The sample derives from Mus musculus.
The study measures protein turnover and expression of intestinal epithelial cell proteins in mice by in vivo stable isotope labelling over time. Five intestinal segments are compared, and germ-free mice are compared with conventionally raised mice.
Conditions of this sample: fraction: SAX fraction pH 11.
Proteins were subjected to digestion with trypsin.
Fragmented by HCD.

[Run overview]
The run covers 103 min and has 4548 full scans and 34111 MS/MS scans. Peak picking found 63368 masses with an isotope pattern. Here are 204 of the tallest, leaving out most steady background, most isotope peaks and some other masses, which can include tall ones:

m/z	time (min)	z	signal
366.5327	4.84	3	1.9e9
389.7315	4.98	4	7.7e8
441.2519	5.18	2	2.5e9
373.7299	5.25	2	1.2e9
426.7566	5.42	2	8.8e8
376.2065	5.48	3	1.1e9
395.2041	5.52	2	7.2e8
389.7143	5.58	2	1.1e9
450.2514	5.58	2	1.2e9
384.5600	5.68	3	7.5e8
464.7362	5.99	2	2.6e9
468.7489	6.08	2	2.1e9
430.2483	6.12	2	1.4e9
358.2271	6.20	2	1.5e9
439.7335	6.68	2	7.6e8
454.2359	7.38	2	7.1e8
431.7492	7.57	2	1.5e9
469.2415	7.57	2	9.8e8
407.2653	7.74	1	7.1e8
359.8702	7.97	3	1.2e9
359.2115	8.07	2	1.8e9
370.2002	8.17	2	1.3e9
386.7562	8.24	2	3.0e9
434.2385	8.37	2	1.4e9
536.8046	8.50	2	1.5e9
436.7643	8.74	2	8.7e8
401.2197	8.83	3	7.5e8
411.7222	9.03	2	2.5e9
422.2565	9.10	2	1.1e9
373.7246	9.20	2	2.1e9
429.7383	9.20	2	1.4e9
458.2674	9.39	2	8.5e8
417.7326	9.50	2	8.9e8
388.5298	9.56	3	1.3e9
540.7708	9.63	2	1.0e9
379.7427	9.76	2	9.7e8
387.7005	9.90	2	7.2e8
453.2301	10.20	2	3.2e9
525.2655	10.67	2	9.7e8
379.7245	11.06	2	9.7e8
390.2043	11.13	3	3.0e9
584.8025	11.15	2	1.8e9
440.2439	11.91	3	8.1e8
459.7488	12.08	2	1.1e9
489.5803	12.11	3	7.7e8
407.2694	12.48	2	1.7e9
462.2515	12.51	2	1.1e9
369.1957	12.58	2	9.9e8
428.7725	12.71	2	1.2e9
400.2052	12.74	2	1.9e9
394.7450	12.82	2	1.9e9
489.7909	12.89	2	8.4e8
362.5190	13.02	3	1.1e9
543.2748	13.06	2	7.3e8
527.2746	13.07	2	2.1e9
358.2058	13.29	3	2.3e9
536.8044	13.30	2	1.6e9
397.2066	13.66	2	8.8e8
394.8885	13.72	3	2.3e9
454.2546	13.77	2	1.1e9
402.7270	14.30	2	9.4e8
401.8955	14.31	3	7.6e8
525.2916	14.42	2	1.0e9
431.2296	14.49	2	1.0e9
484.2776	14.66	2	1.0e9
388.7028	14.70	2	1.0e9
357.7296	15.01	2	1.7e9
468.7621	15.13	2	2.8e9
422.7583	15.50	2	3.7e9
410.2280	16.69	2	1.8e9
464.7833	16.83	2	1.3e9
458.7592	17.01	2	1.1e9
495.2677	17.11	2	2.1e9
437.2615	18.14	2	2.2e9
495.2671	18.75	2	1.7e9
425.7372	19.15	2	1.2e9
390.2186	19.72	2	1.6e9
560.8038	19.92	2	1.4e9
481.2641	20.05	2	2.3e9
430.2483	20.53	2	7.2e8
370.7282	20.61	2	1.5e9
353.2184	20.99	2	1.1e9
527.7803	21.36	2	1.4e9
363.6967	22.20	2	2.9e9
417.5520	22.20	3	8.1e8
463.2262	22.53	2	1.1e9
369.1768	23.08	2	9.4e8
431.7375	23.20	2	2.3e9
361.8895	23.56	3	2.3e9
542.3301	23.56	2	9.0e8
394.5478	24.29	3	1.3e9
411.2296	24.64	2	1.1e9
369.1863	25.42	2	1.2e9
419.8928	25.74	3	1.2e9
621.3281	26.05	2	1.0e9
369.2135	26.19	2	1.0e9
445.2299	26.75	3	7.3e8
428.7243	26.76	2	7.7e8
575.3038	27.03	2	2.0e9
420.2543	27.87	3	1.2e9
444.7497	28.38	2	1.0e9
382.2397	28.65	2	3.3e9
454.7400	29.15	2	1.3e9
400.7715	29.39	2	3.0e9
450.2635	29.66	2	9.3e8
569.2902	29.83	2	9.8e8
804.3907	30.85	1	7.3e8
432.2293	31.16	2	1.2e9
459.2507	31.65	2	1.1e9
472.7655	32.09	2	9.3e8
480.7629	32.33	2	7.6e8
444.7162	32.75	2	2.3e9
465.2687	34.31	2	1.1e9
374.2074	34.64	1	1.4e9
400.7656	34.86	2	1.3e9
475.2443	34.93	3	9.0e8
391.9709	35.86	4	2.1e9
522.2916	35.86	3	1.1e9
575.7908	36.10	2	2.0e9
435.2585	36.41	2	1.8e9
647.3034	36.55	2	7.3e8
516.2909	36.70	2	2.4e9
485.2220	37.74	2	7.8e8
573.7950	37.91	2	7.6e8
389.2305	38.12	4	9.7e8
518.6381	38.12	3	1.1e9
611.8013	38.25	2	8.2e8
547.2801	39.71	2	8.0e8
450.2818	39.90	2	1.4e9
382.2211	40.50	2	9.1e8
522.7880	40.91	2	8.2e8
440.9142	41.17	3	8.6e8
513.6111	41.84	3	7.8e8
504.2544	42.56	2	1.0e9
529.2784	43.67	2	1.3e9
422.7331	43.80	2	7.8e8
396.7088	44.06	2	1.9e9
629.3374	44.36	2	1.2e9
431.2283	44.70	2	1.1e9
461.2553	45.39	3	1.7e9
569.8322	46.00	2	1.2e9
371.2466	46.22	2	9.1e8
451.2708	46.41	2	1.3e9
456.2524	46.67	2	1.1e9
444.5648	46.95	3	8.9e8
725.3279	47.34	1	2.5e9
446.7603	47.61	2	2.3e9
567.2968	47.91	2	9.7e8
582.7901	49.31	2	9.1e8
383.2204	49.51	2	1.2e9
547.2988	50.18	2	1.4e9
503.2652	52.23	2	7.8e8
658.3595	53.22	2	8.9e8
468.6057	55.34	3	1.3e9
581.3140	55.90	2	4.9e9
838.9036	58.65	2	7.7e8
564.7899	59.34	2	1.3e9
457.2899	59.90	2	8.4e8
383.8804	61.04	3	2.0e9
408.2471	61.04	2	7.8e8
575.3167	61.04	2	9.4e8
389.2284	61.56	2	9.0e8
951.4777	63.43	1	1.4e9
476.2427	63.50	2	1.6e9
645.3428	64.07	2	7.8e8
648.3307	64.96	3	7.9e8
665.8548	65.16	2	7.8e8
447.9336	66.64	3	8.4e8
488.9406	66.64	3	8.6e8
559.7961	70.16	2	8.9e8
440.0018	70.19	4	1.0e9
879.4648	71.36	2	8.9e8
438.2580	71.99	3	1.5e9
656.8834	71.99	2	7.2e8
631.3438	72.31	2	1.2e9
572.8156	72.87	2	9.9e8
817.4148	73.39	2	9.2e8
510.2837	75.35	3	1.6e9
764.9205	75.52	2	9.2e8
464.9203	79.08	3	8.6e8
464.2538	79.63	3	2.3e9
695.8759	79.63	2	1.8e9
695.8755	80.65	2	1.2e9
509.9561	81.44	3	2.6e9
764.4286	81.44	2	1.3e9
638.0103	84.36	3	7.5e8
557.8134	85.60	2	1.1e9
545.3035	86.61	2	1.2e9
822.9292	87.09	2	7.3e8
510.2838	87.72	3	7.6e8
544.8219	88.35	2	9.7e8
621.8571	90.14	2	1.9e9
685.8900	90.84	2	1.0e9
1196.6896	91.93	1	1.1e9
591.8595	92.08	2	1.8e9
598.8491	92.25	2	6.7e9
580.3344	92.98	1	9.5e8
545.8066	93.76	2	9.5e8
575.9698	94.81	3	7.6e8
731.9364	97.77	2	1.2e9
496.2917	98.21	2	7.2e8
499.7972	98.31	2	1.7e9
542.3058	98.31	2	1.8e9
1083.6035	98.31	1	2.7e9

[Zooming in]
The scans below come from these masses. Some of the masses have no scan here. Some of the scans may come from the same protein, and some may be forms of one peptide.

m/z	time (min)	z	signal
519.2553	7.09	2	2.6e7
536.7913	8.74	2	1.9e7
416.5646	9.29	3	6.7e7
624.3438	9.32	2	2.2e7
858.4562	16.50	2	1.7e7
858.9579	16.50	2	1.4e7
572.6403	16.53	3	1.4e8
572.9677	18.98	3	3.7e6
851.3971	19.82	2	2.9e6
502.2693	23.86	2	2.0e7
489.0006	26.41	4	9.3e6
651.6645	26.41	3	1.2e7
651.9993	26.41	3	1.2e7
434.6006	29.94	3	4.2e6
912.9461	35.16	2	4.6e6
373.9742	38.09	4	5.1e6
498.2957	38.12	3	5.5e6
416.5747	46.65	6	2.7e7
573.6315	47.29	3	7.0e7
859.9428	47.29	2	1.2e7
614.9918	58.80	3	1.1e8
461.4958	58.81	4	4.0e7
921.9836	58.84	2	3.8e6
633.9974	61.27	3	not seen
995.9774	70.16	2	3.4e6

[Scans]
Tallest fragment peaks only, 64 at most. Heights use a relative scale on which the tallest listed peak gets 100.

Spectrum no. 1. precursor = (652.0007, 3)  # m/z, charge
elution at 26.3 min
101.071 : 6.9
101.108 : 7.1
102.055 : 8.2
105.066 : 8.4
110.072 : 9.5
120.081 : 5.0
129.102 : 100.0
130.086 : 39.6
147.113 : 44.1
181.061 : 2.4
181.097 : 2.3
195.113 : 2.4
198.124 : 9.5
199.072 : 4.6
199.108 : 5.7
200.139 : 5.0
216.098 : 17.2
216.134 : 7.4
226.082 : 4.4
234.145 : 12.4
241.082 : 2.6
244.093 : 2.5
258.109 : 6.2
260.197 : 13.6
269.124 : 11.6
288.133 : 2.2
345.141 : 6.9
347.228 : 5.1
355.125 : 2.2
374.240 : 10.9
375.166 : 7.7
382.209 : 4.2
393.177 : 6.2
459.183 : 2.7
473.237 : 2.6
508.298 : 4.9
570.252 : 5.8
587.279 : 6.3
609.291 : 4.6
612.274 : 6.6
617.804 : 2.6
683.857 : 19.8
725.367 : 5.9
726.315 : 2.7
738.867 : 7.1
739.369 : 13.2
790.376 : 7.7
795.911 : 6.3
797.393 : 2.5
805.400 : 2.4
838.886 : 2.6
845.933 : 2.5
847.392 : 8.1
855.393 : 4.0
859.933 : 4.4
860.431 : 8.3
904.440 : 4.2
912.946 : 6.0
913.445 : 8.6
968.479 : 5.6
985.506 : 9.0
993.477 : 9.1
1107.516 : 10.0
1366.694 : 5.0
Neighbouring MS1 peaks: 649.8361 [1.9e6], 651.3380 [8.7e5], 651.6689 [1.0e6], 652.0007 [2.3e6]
Fragment ions:
147.113 y_1+
260.197 y_2+
374.240 y_3+
985.506 y_8+
683.857 y_12++
805.400 y_14++
912.946 y_16++
216.134 b_2+
473.237 b_4+
587.279 b_5+
855.393 b_8+
968.479 b_9+
790.376 b_14++
847.392 b_15++
129.102 y_1-H2O+
130.086 y_1-NH3+
860.431 y_15-H2O++
904.440 y_16-NH3++
198.124 b_2-H2O+
199.108 b_2-NH3+
570.252 b_5-NH3+
838.886 b_15-NH3++
101.108 a_1+
216.098 internal-SQ
226.082 internal-EN-H2O
244.093 internal-EN
258.109 internal-QE
269.124 internal-NPG
345.141 internal-SQE
382.209 internal-PGNL
459.183 internal-SQEN
612.274 internal-PRNED
726.315 internal-PRNEDN
101.071 immonium Q
102.055 immonium E
913.445 y_16++ 13C
Leading candidate: KSQENPGNLPRNEDNLK via the M+1 peak 0.99
Protein: Protein FAM234A (Fam234a, Q8C0Z1)

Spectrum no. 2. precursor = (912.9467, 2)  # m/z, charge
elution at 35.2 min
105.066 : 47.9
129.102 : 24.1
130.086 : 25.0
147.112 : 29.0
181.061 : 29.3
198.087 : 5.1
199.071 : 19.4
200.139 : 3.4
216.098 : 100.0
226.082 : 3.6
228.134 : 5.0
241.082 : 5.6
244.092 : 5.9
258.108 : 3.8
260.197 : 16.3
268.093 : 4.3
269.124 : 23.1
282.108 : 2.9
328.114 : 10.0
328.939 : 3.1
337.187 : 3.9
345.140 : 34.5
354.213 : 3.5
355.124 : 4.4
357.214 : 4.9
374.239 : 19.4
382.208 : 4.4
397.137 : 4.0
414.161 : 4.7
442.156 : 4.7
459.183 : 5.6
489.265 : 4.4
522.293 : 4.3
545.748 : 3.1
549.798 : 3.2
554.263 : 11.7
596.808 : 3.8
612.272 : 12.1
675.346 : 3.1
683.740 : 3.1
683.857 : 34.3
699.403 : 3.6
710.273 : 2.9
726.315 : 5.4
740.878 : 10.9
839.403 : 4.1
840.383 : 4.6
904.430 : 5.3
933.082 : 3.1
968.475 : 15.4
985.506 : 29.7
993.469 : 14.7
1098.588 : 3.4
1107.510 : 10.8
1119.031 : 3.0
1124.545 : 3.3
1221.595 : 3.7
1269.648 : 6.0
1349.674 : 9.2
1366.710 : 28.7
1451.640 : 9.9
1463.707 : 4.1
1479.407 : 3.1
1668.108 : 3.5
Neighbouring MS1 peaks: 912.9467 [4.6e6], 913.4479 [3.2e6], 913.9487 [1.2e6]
Fragment ions:
147.112 y_1+
260.197 y_2+
374.239 y_3+
489.265 y_4+
985.506 y_8+
1098.588 y_9+
549.798 y_9++
1269.648 y_11+
1366.710 y_12+
683.857 y_12++
740.878 y_13++
216.098 b_2+
345.140 b_3+
459.183 b_4+
840.383 b_8+
1451.640 b_13+
129.102 y_1-H2O+
130.086 y_1-NH3+
357.214 y_3-NH3+
968.475 y_8-NH3+
1349.674 y_12-NH3+
675.346 y_12-NH3++
198.087 b_2-H2O+
199.071 b_2-NH3+
328.114 b_3-NH3+
442.156 b_4-NH3+
710.273 b_7-NH3+
904.430 parent-NH3++
200.139 internal-NL-CO
226.082 internal-EN-H2O
228.134 internal-NL
244.092 internal-EN
258.108 internal-QE
269.124 internal-NPG
382.208 internal-PGNL
612.272 internal-PRNED
726.315 internal-PRNEDN
Leading candidate: SQENPGNLPRNEDNLK 0.99
Protein: Protein FAM234A (Fam234a, Q8C0Z1)

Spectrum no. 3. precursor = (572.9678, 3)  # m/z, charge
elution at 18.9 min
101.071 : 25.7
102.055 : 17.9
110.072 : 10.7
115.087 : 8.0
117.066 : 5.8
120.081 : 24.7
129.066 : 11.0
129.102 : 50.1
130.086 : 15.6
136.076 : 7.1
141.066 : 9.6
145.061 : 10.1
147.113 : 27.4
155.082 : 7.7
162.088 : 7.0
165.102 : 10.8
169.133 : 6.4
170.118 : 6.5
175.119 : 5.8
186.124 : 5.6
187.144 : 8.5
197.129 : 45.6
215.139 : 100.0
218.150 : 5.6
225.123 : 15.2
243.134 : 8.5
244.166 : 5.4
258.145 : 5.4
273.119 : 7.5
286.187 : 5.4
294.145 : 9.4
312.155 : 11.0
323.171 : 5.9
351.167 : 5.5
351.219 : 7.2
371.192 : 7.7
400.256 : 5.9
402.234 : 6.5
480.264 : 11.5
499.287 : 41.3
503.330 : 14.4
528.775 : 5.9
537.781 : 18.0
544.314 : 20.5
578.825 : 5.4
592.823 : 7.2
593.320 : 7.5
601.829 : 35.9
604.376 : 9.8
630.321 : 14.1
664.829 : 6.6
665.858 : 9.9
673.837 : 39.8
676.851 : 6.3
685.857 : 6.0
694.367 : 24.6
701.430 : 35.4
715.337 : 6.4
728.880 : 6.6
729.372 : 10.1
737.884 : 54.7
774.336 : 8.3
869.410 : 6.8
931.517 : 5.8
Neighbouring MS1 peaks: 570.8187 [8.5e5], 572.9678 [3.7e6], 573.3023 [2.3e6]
Fragment ions:
147.113 y_1+
503.330 y_4+
604.376 y_5+
701.430 y_6+
351.219 y_6++
931.517 y_8+
544.314 y_9++
601.829 y_10++
665.858 y_11++
694.367 y_12++
737.884 y_13++
243.134 b_2+
129.102 y_1-H2O+
130.086 y_1-NH3+
286.187 y_2-NH3+
592.823 y_10-H2O++
593.320 y_10-NH3++
685.857 y_12-NH3++
728.880 y_13-H2O++
729.372 y_13-NH3++
225.123 b_2-H2O+
312.155 b_3-H2O+
869.410 b_8-H2O+
102.055 a_1+
215.139 a_2+
117.066 internal-SG-CO
145.061 internal-SG
258.145 internal-LSG
273.119 internal-SGQ
101.071 immonium Q
Leading candidate: ELSGQN[Deamidated]RTEPTSIRK 0.99
Protein: Ladinin-1 (Lad1, P57016)

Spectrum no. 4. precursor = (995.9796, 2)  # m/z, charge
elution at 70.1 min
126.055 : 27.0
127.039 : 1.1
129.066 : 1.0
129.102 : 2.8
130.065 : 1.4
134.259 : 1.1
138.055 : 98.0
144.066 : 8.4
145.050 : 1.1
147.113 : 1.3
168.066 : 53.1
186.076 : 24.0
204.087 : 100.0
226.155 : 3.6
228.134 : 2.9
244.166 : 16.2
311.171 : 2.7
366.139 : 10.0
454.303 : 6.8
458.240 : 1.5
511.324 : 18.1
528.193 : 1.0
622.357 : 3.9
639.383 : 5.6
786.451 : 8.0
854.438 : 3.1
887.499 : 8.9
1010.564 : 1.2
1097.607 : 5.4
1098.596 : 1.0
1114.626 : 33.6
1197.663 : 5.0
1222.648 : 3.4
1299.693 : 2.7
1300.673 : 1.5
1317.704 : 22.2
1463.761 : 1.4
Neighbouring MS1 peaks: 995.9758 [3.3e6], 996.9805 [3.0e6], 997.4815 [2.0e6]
Fragment ions:
147.113 y_1+
244.166 y_2+
454.303 y_4+
511.324 y_5+
639.383 y_6+
786.451 y_7+
887.499 y_8+
228.134 b_2+
129.102 y_1-H2O+
226.155 y_2-H2O+
622.357 y_6-NH3+
311.171 b_3-H2O+
458.240 b_4-H2O+
854.438 b_8-NH3+
138.055 oxonium HexNAc fragment
144.066 oxonium HexNAc fragment
168.066 oxonium HexNAc-2H2O
186.076 oxonium HexNAc-H2O
204.087 oxonium HexNAc
366.139 oxonium HexHexNAc
528.193 oxonium Hex2HexNAc
1114.626 Y0+
1317.704 Y1+
1463.761 Y1+Fuc+
Leading candidate: N[Glycan:HexNAc2Hex2Fuc1]LTFQGPLPK 0.90
Protein: Sialate O-acetylesterase (Siae, P70665)

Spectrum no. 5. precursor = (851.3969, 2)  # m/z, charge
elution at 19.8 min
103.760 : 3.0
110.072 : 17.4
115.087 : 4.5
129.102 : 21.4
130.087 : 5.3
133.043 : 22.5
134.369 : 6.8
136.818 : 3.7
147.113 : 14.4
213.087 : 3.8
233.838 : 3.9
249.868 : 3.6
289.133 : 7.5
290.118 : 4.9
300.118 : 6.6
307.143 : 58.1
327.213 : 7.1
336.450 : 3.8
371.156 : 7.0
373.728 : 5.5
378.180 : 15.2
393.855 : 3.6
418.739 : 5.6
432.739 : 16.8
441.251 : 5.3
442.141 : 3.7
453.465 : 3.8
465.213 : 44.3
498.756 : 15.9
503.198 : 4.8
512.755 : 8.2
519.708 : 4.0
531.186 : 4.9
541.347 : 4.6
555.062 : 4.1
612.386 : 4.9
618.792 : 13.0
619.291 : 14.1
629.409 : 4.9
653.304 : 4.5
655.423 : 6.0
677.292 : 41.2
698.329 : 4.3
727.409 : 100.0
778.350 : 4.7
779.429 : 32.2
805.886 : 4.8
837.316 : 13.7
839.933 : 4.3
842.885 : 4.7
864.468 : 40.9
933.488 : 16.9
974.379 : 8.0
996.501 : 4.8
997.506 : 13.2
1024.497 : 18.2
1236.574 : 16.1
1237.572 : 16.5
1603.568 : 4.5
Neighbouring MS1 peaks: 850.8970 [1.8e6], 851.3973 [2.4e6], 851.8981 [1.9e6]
Fragment ions:
147.113 y_1+
307.143 y_2+
378.180 y_3+
465.213 y_4+
677.292 y_6+
837.316 y_7+
974.379 y_8+
327.213 b_3+
541.347 b_5+
612.386 b_6+
727.409 b_7+
864.468 b_8+
432.739 b_8++
1024.497 b_9+
512.755 b_9++
1236.574 b_11+
618.792 b_11++
129.102 y_1-H2O+
130.087 y_1-NH3+
289.133 y_2-H2O+
290.118 y_2-NH3+
653.304 b_12-H2O++
996.501 a_9+
213.087 internal-PD
300.118 internal-PDS
371.156 internal-PDSA
531.186 internal-PDSAC[Carbamidomethyl]
110.072 immonium H
133.043 immonium C(cam)
619.291 b_11++ 13C
997.506 a_9+ 13C
1237.572 b_11+ 13C
Leading candidate: LGRTIADHC[Carbamidomethyl]PDSAC[Carbamidomethyl]K via the M+1 peak 0.99
Protein: Catenin alpha-1 (Ctnna1, P26231)

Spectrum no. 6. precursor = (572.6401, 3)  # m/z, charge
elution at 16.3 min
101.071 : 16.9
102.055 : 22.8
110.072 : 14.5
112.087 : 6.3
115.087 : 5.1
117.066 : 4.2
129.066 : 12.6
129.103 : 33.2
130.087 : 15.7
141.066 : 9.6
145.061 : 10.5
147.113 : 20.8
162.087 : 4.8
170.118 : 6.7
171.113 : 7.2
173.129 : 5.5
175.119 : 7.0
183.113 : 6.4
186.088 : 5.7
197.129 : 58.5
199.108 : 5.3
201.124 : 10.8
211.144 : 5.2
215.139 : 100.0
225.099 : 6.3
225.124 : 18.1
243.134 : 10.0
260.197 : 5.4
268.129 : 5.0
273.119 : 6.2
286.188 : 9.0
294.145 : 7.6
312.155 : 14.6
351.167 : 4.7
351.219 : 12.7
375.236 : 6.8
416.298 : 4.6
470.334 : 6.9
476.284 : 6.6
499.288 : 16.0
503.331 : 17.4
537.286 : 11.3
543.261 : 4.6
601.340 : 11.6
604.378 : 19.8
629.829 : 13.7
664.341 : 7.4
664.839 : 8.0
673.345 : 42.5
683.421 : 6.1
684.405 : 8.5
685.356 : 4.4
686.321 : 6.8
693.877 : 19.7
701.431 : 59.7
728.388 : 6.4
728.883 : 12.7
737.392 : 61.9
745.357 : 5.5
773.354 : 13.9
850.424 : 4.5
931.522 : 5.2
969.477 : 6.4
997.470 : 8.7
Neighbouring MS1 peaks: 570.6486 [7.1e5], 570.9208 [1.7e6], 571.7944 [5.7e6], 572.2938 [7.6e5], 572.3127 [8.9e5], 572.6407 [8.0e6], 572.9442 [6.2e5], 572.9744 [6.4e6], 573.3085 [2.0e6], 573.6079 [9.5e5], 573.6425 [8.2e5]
Against scan 3, this peptide measures about 0.98 Da lighter. Shared peaks include that scan's b_2+, y_1+, y_4+, y_5+, y_6+, y_6++ and y_8+. Shifted by that mass, divided by the ion's charge: that scan's y_10++ to 601.340, y_12++ to 693.877, y_13++ to 737.392.
Fragment ions:
147.113 y_1+
416.298 y_3+
503.331 y_4+
604.378 y_5+
701.431 y_6+
351.219 y_6++
931.522 y_8+
601.340 y_10++
693.877 y_12++
737.392 y_13++
243.134 b_2+
129.103 y_1-H2O+
130.087 y_1-NH3+
286.188 y_2-NH3+
683.421 y_6-H2O+
684.405 y_6-NH3+
685.356 y_12-NH3++
728.388 y_13-H2O++
728.883 y_13-NH3++
225.124 b_2-H2O+
312.155 b_3-H2O+
997.470 b_9-H2O+
102.055 a_1+
215.139 a_2+
117.066 internal-SG-CO
145.061 internal-SG
171.113 internal-PT-CO
173.129 internal-LS-CO
183.113 internal-LS-H2O
186.088 internal-GQ
199.108 internal-PT
201.124 internal-LS
273.119 internal-SGQ
101.071 immonium Q
112.087 immonium R-NH3
Leading candidate: ELSGQNRTEPTSIRK 0.99
Protein: Ladinin-1 (Lad1, P57016)

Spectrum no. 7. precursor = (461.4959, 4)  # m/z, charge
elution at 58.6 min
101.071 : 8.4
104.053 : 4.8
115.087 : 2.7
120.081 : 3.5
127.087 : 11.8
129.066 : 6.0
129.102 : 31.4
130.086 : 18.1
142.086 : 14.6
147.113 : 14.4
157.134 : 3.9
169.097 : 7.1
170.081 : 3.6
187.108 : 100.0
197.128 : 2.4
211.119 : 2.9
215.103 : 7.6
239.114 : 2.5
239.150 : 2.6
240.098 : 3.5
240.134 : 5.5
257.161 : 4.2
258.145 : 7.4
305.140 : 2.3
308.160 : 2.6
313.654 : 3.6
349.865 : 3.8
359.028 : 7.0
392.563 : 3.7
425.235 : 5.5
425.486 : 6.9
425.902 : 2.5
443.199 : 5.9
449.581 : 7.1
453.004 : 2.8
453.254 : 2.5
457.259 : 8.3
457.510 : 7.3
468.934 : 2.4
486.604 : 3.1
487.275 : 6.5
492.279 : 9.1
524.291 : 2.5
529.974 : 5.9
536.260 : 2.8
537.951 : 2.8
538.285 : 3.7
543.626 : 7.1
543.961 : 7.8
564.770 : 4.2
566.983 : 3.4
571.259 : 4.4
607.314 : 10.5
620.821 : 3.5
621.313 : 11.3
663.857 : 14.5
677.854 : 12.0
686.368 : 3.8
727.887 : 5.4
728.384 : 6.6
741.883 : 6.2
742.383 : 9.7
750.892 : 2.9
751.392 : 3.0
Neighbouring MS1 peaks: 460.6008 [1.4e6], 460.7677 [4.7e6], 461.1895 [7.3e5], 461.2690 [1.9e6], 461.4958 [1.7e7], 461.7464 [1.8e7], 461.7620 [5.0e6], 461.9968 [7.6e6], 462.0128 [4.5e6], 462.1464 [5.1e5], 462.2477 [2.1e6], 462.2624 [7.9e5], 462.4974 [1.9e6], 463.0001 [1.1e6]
Fragment ions:
147.113 y_1+
486.604 y_13+++
543.626 y_15+++
215.103 b_2+
129.102 y_1-H2O+
130.086 y_1-NH3+
257.161 y_2-H2O+
258.145 y_2-NH3+
187.108 a_2+
443.199 internal-GNRD
101.071 immonium Q
104.053 immonium M
543.961 y_15+++ 13C
Leading candidate: DVGNRDQMAAARGILQK 0.60
Protein: Catenin alpha-1 (Ctnna1, P26231), if the peptide is right

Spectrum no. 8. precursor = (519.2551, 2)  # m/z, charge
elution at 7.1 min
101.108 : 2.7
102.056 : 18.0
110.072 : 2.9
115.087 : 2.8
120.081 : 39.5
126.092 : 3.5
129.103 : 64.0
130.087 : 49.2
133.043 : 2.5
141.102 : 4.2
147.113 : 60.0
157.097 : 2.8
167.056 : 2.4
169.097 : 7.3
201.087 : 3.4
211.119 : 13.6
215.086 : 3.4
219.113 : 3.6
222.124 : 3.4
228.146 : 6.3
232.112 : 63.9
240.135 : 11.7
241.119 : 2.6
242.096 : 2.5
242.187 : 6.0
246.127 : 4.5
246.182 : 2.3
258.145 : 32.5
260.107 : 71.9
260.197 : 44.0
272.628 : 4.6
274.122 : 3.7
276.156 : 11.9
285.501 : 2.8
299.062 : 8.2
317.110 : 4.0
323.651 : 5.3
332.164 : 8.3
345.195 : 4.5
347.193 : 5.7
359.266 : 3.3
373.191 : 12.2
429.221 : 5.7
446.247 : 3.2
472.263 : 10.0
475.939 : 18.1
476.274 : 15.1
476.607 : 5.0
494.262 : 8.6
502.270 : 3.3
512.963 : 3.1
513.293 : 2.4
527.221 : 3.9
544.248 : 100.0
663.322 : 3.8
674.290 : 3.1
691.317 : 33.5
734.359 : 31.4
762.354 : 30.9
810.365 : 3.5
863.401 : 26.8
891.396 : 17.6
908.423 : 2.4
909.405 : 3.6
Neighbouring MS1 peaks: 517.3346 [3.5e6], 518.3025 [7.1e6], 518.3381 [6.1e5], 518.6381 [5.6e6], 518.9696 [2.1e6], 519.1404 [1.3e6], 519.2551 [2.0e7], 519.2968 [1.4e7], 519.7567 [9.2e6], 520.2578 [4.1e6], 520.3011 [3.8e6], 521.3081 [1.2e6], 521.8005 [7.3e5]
Fragment ions:
147.113 y_1+
276.156 y_2+
347.193 y_3+
494.262 y_4+
810.365 y_7+
228.146 b_2+
429.221 b_4+
544.248 b_5+
272.628 b_5++
691.317 b_6+
762.354 b_7+
891.396 b_8+
129.103 y_1-H2O+
130.087 y_1-NH3+
258.145 y_2-H2O+
211.119 b_2-NH3+
527.221 b_5-NH3+
674.290 b_6-NH3+
663.322 a_6+
734.359 a_7+
863.401 a_8+
201.087 internal-AE
219.113 internal-FA
317.110 internal-SND
101.108 immonium K
102.056 immonium E
120.081 immonium F
Leading candidate: ARSNDFAEK 0.99
Protein: Lysocardiolipin acyltransferase 1 (Lclat1, Q3UN02)

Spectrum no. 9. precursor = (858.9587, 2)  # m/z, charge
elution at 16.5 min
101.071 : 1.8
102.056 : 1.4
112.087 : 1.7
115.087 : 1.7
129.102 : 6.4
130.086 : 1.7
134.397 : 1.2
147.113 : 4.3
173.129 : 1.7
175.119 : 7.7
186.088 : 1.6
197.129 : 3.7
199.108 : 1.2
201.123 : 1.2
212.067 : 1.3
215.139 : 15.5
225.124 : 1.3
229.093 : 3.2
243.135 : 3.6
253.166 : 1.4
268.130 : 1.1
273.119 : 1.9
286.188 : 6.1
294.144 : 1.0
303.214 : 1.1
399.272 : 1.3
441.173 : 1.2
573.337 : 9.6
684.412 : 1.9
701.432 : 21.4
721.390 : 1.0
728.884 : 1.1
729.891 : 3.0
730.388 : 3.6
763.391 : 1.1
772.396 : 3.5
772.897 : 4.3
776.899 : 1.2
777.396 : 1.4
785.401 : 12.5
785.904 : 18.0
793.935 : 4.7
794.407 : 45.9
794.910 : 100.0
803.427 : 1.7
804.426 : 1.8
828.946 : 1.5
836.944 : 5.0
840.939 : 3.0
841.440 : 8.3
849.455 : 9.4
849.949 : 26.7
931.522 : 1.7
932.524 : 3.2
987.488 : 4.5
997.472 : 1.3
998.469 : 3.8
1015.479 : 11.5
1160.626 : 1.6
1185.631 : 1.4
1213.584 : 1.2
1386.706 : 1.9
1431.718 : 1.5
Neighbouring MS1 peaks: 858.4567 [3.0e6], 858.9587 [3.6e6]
Fragment ions:
147.113 y_1+
303.214 y_2+
701.432 y_6+
931.522 y_8+
793.935 y_14++
243.135 b_2+
1015.479 b_9+
1213.584 b_11+
129.102 y_1-H2O+
130.086 y_1-NH3+
286.188 y_2-NH3+
399.272 y_3-NH3+
728.884 y_13-NH3++
225.124 b_2-H2O+
997.472 b_9-H2O+
102.056 a_1+
215.139 a_2+
987.488 a_9+
849.455 parent-H2O++
849.949 parent-NH3++
273.119 internal-SGQ
101.071 immonium Q
112.087 immonium R-NH3
932.524 y_8+ 13C
998.469 b_9-H2O+ 13C
Leading candidate: ELSGQNRTEPTSIRK via the M+1 peak 0.99
Protein: Ladinin-1 (Lad1, P57016)

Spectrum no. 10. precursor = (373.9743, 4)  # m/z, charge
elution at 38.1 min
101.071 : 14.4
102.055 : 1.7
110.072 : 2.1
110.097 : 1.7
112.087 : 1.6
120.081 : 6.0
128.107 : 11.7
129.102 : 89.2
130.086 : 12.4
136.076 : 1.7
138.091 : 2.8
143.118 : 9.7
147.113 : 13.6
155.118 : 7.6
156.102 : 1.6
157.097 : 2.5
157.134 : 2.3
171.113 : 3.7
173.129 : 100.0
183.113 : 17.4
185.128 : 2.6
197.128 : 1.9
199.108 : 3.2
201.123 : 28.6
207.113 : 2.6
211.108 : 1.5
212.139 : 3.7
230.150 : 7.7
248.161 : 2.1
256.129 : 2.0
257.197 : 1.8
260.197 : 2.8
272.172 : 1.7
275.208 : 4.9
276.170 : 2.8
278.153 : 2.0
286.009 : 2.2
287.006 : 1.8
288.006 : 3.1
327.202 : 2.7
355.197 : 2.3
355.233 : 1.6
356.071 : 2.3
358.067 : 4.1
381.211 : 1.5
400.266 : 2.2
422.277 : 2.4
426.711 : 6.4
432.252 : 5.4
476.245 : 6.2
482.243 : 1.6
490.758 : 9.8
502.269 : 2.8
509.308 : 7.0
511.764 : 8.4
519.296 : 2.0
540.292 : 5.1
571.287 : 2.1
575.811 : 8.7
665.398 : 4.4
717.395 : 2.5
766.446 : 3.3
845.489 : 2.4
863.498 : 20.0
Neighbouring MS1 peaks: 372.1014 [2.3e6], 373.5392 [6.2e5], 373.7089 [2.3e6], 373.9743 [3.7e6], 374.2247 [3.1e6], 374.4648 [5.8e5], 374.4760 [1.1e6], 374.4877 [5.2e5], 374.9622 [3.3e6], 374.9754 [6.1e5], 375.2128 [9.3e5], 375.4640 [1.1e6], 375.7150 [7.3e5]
Fragment ions:
147.113 y_1+
275.208 y_2+
422.277 y_3+
509.308 y_4+
665.398 y_6+
766.446 y_7+
863.498 y_8+
432.252 y_8++
201.123 b_2+
129.102 y_1-H2O+
130.086 y_1-NH3+
257.197 y_2-H2O+
845.489 y_8-H2O+
183.113 b_2-H2O+
173.129 a_2+
157.097 internal-GV
171.113 internal-PT-CO
199.108 internal-PT
212.139 internal-TK-H2O
230.150 internal-TK
256.129 internal-PTG
276.170 internal-FK
327.202 internal-TKP
355.197 internal-PTGV
120.081 immonium F
Leading candidate: TVTVTKPTGVSFKK 0.99
Protein: CCR4-NOT transcription complex subunit 1 (Cnot1, Q6ZQ08)

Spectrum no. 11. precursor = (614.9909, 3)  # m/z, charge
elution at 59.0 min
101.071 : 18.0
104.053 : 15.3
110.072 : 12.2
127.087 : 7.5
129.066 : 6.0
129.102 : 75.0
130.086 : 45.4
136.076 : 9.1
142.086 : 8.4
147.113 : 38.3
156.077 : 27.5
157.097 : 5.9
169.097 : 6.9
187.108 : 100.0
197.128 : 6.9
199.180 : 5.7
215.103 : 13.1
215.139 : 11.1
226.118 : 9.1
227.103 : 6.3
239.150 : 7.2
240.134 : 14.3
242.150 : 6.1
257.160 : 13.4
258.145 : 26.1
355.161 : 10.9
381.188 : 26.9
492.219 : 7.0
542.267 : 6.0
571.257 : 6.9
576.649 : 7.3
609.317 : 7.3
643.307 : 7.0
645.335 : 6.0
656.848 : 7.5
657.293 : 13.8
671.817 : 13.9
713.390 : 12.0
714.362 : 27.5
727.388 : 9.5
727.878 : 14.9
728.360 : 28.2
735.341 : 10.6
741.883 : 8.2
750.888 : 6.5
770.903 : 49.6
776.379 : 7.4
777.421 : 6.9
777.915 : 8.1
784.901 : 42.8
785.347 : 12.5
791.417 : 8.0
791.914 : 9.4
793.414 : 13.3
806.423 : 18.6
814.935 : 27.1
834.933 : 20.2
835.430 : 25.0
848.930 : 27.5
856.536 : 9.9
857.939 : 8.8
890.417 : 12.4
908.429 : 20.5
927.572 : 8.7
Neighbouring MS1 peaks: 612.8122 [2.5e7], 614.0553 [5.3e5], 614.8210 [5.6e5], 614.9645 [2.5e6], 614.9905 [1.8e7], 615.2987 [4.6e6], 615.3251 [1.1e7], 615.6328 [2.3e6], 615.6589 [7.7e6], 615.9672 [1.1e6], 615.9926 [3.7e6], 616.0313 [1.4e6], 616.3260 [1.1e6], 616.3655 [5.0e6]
Fragment ions:
147.113 y_1+
856.536 y_8+
927.572 y_9+
814.935 y_15++
576.649 y_16+++
215.103 b_2+
542.267 b_5+
657.293 b_6+
785.347 b_7+
643.307 b_12++
671.817 b_13++
728.360 b_14++
784.901 b_15++
848.930 b_16++
129.102 y_1-H2O+
130.086 y_1-NH3+
257.160 y_2-H2O+
258.145 y_2-NH3+
777.421 y_14-H2O++
777.915 y_14-NH3++
806.423 y_15-NH3++
187.108 a_2+
609.317 parent-NH3+++
157.097 internal-VG
242.150 internal-LQ
101.071 immonium Q
104.053 immonium M
Leading candidate: DVGNRDQMAAARGILQK 0.99
Protein: Catenin alpha-1 (Ctnna1, P26231)

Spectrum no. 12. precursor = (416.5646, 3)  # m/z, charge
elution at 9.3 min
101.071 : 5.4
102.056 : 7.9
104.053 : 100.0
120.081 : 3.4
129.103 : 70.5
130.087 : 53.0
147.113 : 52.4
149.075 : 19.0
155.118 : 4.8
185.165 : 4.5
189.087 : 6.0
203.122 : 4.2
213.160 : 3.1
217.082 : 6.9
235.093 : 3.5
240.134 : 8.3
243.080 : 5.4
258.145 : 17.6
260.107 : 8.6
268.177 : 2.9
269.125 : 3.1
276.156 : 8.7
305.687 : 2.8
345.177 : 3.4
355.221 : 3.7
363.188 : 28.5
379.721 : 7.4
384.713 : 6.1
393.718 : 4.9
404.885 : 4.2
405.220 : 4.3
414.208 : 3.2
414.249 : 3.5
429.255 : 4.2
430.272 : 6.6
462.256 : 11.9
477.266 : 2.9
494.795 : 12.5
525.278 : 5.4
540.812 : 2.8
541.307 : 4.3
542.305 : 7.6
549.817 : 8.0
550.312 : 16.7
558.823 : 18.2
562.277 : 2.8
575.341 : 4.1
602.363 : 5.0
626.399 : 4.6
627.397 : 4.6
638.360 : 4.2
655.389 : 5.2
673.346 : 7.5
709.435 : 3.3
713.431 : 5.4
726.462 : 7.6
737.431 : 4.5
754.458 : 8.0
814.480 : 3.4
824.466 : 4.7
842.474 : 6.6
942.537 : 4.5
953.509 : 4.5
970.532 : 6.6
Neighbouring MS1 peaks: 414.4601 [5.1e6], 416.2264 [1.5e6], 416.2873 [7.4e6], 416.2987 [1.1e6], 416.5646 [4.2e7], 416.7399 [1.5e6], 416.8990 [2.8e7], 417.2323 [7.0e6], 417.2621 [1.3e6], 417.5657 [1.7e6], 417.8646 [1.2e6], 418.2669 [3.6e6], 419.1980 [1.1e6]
Fragment ions:
147.113 y_1+
276.156 y_2+
363.188 y_3+
462.256 y_4+
575.341 y_5+
430.272 y_7++
494.795 y_8++
558.823 y_9++
260.107 b_2+
673.346 b_5+
393.718 b_6++
129.103 y_1-H2O+
130.087 y_1-NH3+
258.145 y_2-H2O+
345.177 y_3-H2O+
549.817 y_9-H2O++
550.312 y_9-NH3++
243.080 b_2-NH3+
384.713 b_6-H2O++
185.165 internal-LV-CO
189.087 internal-SE-CO
213.160 internal-LV
217.082 internal-SE
414.208 internal-QER
414.249 internal-ERK
542.305 internal-QERK
101.071 immonium Q
102.056 immonium E
104.053 immonium M
Leading candidate: MQERKLVSEK 0.99
Protein: Ladinin-1 (Lad1, P57016)

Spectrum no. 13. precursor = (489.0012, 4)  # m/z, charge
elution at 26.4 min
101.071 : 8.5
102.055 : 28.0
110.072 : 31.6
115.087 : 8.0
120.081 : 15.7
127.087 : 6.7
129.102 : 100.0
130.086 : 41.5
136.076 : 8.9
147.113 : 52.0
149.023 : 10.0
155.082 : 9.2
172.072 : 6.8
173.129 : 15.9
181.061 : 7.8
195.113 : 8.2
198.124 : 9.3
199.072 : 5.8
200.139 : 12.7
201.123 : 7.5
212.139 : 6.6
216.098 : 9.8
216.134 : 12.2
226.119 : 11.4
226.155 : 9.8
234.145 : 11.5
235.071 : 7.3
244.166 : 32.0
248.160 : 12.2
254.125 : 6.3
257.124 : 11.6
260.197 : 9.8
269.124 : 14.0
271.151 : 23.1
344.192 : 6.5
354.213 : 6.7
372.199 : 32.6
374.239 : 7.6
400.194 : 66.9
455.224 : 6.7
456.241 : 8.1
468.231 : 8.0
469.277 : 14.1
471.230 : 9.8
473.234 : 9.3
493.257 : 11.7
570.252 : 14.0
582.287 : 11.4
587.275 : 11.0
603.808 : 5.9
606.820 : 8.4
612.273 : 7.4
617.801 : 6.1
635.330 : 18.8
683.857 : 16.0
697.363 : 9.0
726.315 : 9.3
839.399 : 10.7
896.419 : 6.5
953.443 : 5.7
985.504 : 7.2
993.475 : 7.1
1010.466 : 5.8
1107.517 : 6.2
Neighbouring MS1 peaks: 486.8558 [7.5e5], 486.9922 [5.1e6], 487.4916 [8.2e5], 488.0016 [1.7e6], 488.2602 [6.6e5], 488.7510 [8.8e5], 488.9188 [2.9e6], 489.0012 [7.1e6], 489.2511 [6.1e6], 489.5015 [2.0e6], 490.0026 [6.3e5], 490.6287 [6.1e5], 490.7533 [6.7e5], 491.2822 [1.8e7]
Compared with scan 2, this peptide measures about 128.10 Da heavier. The peaks in common include that scan's y_1+, y_2+, y_3+, y_8+ and y_12++. Moved by the same mass: scan 2's b_2+ to 344.192 (b_3+ here), b_3+ to 473.234 (b_4+ here), b_4+ to 587.275 (b_5+ here).
Fragment ions:
147.113 y_1+
260.197 y_2+
374.239 y_3+
985.504 y_8+
493.257 y_8++
606.820 y_10++
635.330 y_11++
683.857 y_12++
456.241 y_12+++
216.134 b_2+
344.192 b_3+
473.234 b_4+
587.275 b_5+
129.102 y_1-H2O+
130.086 y_1-NH3+
198.124 b_2-H2O+
455.224 b_4-H2O+
570.252 b_5-NH3+
269.124 internal-NPG
400.194 internal-RNE
612.273 internal-PRNED
726.315 internal-PRNEDN
101.071 immonium Q
102.055 immonium E
Leading candidate: KSQENPGNLPRNEDNLK 0.99
Protein: Protein FAM234A (Fam234a, Q8C0Z1)

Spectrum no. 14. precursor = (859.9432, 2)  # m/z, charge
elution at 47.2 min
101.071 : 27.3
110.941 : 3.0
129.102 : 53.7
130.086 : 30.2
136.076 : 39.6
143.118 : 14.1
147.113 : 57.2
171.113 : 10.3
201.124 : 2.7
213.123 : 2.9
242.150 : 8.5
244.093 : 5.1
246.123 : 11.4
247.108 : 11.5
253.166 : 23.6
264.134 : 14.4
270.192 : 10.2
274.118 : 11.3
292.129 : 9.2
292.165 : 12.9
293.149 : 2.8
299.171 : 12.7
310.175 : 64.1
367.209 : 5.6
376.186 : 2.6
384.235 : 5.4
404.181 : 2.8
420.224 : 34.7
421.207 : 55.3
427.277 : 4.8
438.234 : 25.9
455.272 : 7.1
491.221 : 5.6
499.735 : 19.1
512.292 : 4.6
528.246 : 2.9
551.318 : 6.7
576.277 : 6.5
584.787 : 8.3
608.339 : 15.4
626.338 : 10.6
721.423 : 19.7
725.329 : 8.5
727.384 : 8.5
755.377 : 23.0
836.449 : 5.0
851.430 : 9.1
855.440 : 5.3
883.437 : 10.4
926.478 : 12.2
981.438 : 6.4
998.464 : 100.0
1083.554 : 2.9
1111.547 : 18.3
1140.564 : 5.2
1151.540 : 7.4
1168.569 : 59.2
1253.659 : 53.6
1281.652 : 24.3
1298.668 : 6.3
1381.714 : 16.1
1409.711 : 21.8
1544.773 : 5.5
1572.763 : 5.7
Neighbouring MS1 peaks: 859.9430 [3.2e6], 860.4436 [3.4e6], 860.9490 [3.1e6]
Fragment ions:
147.113 y_1+
310.175 y_2+
438.234 y_3+
551.318 y_4+
608.339 y_5+
721.423 y_6+
836.449 y_7+
270.192 b_2+
384.235 b_3+
455.272 b_4+
512.292 b_5+
626.338 b_6+
755.377 b_7+
883.437 b_8+
998.464 b_9+
499.735 b_9++
1111.547 b_10+
1168.569 b_11+
584.787 b_11++
1281.652 b_12+
1409.711 b_13+
1572.763 b_14+
129.102 y_1-H2O+
130.086 y_1-NH3+
292.165 y_2-H2O+
293.149 y_2-NH3+
420.224 y_3-H2O+
421.207 y_3-NH3+
253.166 b_2-NH3+
367.209 b_3-NH3+
981.438 b_9-NH3+
491.221 b_9-NH3++
1151.540 b_11-NH3+
576.277 b_11-NH3++
427.277 a_4+
727.384 a_7+
855.440 a_8+
1083.554 a_10+
1253.659 a_12+
1381.714 a_13+
1544.773 a_14+
851.430 parent-NH3++
143.118 internal-LG-CO
171.113 internal-LG
242.150 internal-IQ
244.093 internal-NE
264.134 internal-QY-CO
292.129 internal-QY
299.171 internal-GIQ
101.071 immonium Q
136.076 immonium Y
Leading candidate: LRNAGNEQDLGIQYK 0.99
Protein: Catenin alpha-1 (Ctnna1, P26231)

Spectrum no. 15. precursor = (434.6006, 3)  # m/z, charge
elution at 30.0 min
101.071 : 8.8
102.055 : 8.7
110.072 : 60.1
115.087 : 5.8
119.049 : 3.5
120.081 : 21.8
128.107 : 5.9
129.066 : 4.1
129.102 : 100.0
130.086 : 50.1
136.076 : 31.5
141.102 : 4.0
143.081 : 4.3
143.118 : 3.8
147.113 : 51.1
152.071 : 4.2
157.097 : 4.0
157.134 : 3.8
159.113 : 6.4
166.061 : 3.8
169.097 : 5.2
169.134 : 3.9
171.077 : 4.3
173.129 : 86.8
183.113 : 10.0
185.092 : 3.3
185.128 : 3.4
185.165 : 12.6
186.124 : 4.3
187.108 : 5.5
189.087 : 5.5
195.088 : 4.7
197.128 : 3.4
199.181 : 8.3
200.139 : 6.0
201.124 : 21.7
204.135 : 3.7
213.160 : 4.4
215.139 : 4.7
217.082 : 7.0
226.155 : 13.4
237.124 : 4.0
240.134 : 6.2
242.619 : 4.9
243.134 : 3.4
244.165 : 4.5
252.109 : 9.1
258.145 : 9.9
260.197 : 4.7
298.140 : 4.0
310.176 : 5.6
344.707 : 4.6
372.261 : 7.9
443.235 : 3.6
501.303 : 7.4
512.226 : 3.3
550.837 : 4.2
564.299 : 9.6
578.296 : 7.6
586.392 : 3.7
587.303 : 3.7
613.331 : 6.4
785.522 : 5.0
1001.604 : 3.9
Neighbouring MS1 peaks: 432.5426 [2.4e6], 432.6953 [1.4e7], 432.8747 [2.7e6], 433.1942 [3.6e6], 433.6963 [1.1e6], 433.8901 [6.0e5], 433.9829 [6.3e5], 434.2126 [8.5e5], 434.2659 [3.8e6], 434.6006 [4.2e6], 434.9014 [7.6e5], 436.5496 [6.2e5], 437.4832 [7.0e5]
Fragment ions:
147.113 y_1+
372.261 y_3+
586.392 y_5+
785.522 y_7+
1001.604 y_9+
501.303 y_9++
550.837 y_10++
201.124 b_2+
587.303 b_6+
129.102 y_1-H2O+
130.086 y_1-NH3+
183.113 b_2-H2O+
173.129 a_2+
102.055 immonium E
Leading candidate: SLVSEAKLTPKK via the M+1 peak 0.98
Protein: Ladinin-1 (Lad1, P57016)

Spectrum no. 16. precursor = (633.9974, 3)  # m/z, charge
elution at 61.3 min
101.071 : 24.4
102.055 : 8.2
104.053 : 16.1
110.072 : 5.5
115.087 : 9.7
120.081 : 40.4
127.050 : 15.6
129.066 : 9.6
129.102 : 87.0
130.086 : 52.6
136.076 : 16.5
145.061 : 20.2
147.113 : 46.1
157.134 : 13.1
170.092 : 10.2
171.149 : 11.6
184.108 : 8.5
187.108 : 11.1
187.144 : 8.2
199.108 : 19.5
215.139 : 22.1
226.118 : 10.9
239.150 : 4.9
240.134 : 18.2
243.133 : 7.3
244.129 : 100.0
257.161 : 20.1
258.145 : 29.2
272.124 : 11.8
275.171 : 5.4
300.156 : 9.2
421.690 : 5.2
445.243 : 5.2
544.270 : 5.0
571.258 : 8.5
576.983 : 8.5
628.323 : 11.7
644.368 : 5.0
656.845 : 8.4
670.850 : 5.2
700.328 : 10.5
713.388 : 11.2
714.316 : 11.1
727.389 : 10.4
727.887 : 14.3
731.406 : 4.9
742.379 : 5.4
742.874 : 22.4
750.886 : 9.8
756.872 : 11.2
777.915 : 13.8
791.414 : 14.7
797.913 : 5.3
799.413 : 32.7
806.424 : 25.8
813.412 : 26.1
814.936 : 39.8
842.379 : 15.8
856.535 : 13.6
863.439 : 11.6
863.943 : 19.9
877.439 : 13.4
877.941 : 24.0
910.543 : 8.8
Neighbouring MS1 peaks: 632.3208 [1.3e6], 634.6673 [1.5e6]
Relative to scan 11, this peptide measures about 57.02 Da heavier. The peaks in common include scan 11's y_1+, y_8+ and y_15++. Shifted by that mass, divided by the ion's charge: scan 11's b_2+ to 272.124, b_6+ to 714.316, b_7+ to 842.379, b_13++ to 700.328, b_14++ to 756.872.
Fragment ions:
147.113 y_1+
275.171 y_2+
856.535 y_8+
814.936 y_15++
272.124 b_2+
714.316 b_6+
842.379 b_7+
421.690 b_7++
700.328 b_13++
756.872 b_14++
813.412 b_15++
877.439 b_16++
129.102 y_1-H2O+
130.086 y_1-NH3+
257.161 y_2-H2O+
258.145 y_2-NH3+
910.543 y_9-NH3+
777.915 y_14-NH3++
806.424 y_15-NH3++
145.061 a_1+
244.129 a_2+
628.323 parent-NH3+++
101.071 immonium Q
104.053 immonium M
877.941 b_16++ 13C
Leading candidate: [Carbamidomethyl]-DVGNRDQMAAARGILQK 0.65
Protein: Catenin alpha-1 (Ctnna1, P26231), if the peptide is right

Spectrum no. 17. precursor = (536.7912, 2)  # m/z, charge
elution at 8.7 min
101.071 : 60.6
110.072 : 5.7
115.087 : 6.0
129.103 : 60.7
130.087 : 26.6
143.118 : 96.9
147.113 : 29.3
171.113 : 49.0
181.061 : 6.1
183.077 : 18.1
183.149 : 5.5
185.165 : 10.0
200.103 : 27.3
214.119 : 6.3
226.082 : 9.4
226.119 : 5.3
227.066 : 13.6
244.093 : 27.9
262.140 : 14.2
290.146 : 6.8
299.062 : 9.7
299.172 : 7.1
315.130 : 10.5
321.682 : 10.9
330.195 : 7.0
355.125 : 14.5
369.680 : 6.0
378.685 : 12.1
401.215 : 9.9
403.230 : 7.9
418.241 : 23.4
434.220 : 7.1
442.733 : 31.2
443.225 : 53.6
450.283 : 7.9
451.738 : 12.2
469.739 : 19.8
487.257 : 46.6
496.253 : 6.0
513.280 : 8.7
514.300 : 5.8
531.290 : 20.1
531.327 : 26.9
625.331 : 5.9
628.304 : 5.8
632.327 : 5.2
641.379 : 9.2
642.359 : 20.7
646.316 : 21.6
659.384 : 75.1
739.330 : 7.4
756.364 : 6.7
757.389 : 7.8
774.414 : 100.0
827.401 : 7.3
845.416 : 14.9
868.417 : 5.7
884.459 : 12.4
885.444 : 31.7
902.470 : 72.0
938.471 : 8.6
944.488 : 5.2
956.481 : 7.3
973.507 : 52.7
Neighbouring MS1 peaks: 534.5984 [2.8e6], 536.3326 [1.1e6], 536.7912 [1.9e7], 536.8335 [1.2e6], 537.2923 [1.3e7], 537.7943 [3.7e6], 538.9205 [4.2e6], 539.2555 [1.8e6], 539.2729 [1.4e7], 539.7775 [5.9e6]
Fragment ions:
147.113 y_1+
262.140 y_2+
418.241 y_3+
531.327 y_4+
659.384 y_5+
330.195 y_5++
774.414 y_6+
902.470 y_7+
451.738 y_7++
973.507 y_8+
487.257 y_8++
171.113 b_2+
299.172 b_3+
129.103 y_1-H2O+
130.087 y_1-NH3+
401.215 y_3-NH3+
514.300 y_4-NH3+
641.379 y_5-H2O+
642.359 y_5-NH3+
321.682 y_5-NH3++
757.389 y_6-NH3+
884.459 y_7-H2O+
885.444 y_7-NH3+
442.733 y_7-H2O++
443.225 y_7-NH3++
956.481 y_8-NH3+
143.118 a_2+
200.103 internal-AQ
244.093 internal-QD
315.130 internal-AQD
513.280 internal-DQLR
101.071 immonium Q
Leading candidate: VAQDQLRDK 0.99
Protein: Mannosyl-oligosaccharide 1,2-alpha-mannosidase IA (Man1a1, P45700)

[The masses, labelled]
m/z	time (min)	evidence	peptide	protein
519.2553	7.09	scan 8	ARSNDFAEK	Lclat1
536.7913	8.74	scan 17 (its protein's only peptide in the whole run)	VAQDQLRDK	Man1a1 (rests on one peptide)
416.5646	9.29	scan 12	MQERKLVSEK	Lad1
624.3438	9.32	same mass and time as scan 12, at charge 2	MQERKLVSEK	Lad1
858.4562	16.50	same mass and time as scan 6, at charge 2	ELSGQNRTEPTSIRK	Lad1
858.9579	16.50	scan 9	ELSGQNRTEPTSIRK via the M+1 peak	Lad1
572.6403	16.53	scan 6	ELSGQNRTEPTSIRK	Lad1
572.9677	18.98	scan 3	ELSGQN[Deamidated]RTEPTSIRK	Lad1
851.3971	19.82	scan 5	LGRTIADHC[Carbamidomethyl]PDSAC[Carbamidomethyl]K via the M+1 peak	Ctnna1
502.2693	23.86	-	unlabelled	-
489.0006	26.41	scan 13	KSQENPGNLPRNEDNLK	Fam234a
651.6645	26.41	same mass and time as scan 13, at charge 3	KSQENPGNLPRNEDNLK	Fam234a
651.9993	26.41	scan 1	KSQENPGNLPRNEDNLK via the M+1 peak	Fam234a
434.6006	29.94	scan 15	SLVSEAKLTPKK via the M+1 peak	Lad1
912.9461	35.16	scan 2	SQENPGNLPRNEDNLK	Fam234a
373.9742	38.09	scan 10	TVTVTKPTGVSFKK	Cnot1
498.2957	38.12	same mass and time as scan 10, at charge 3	TVTVTKPTGVSFKK	Cnot1
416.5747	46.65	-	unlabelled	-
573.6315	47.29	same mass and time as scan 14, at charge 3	LRNAGNEQDLGIQYK	Ctnna1
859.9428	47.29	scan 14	LRNAGNEQDLGIQYK	Ctnna1
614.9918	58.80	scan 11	DVGNRDQMAAARGILQK	Ctnna1
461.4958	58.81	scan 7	DVGNRDQMAAARGILQK (uncertain)	Ctnna1, if the peptide is right
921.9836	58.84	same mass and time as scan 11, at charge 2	DVGNRDQMAAARGILQK	Ctnna1
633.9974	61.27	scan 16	[Carbamidomethyl]-DVGNRDQMAAARGILQK (uncertain)	Ctnna1, if the peptide is right
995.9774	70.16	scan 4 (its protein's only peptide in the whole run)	N[Glycan:HexNAc2Hex2Fuc1]LTFQGPLPK	Siae (rests on one peptide)

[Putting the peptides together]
- Scans 1, 2 and 13: 2 peptides of Protein FAM234A (Fam234a, Q8C0Z1). These scans cover residues 20-36 of its 555 residues.
- Scans 3, 6, 9, 12 and 15: 3 peptides of Ladinin-1 (Lad1, P57016). These scans cover residues 272-281, 288-299 and 459-473 of its 528 residues.
- Scans 5, 11 and 14: 3 peptides of Catenin alpha-1 (Ctnna1, P26231). These scans cover residues 164-178, 200-216 and 759-773 of its 906 residues. Scans 7 and 16 may belong here too.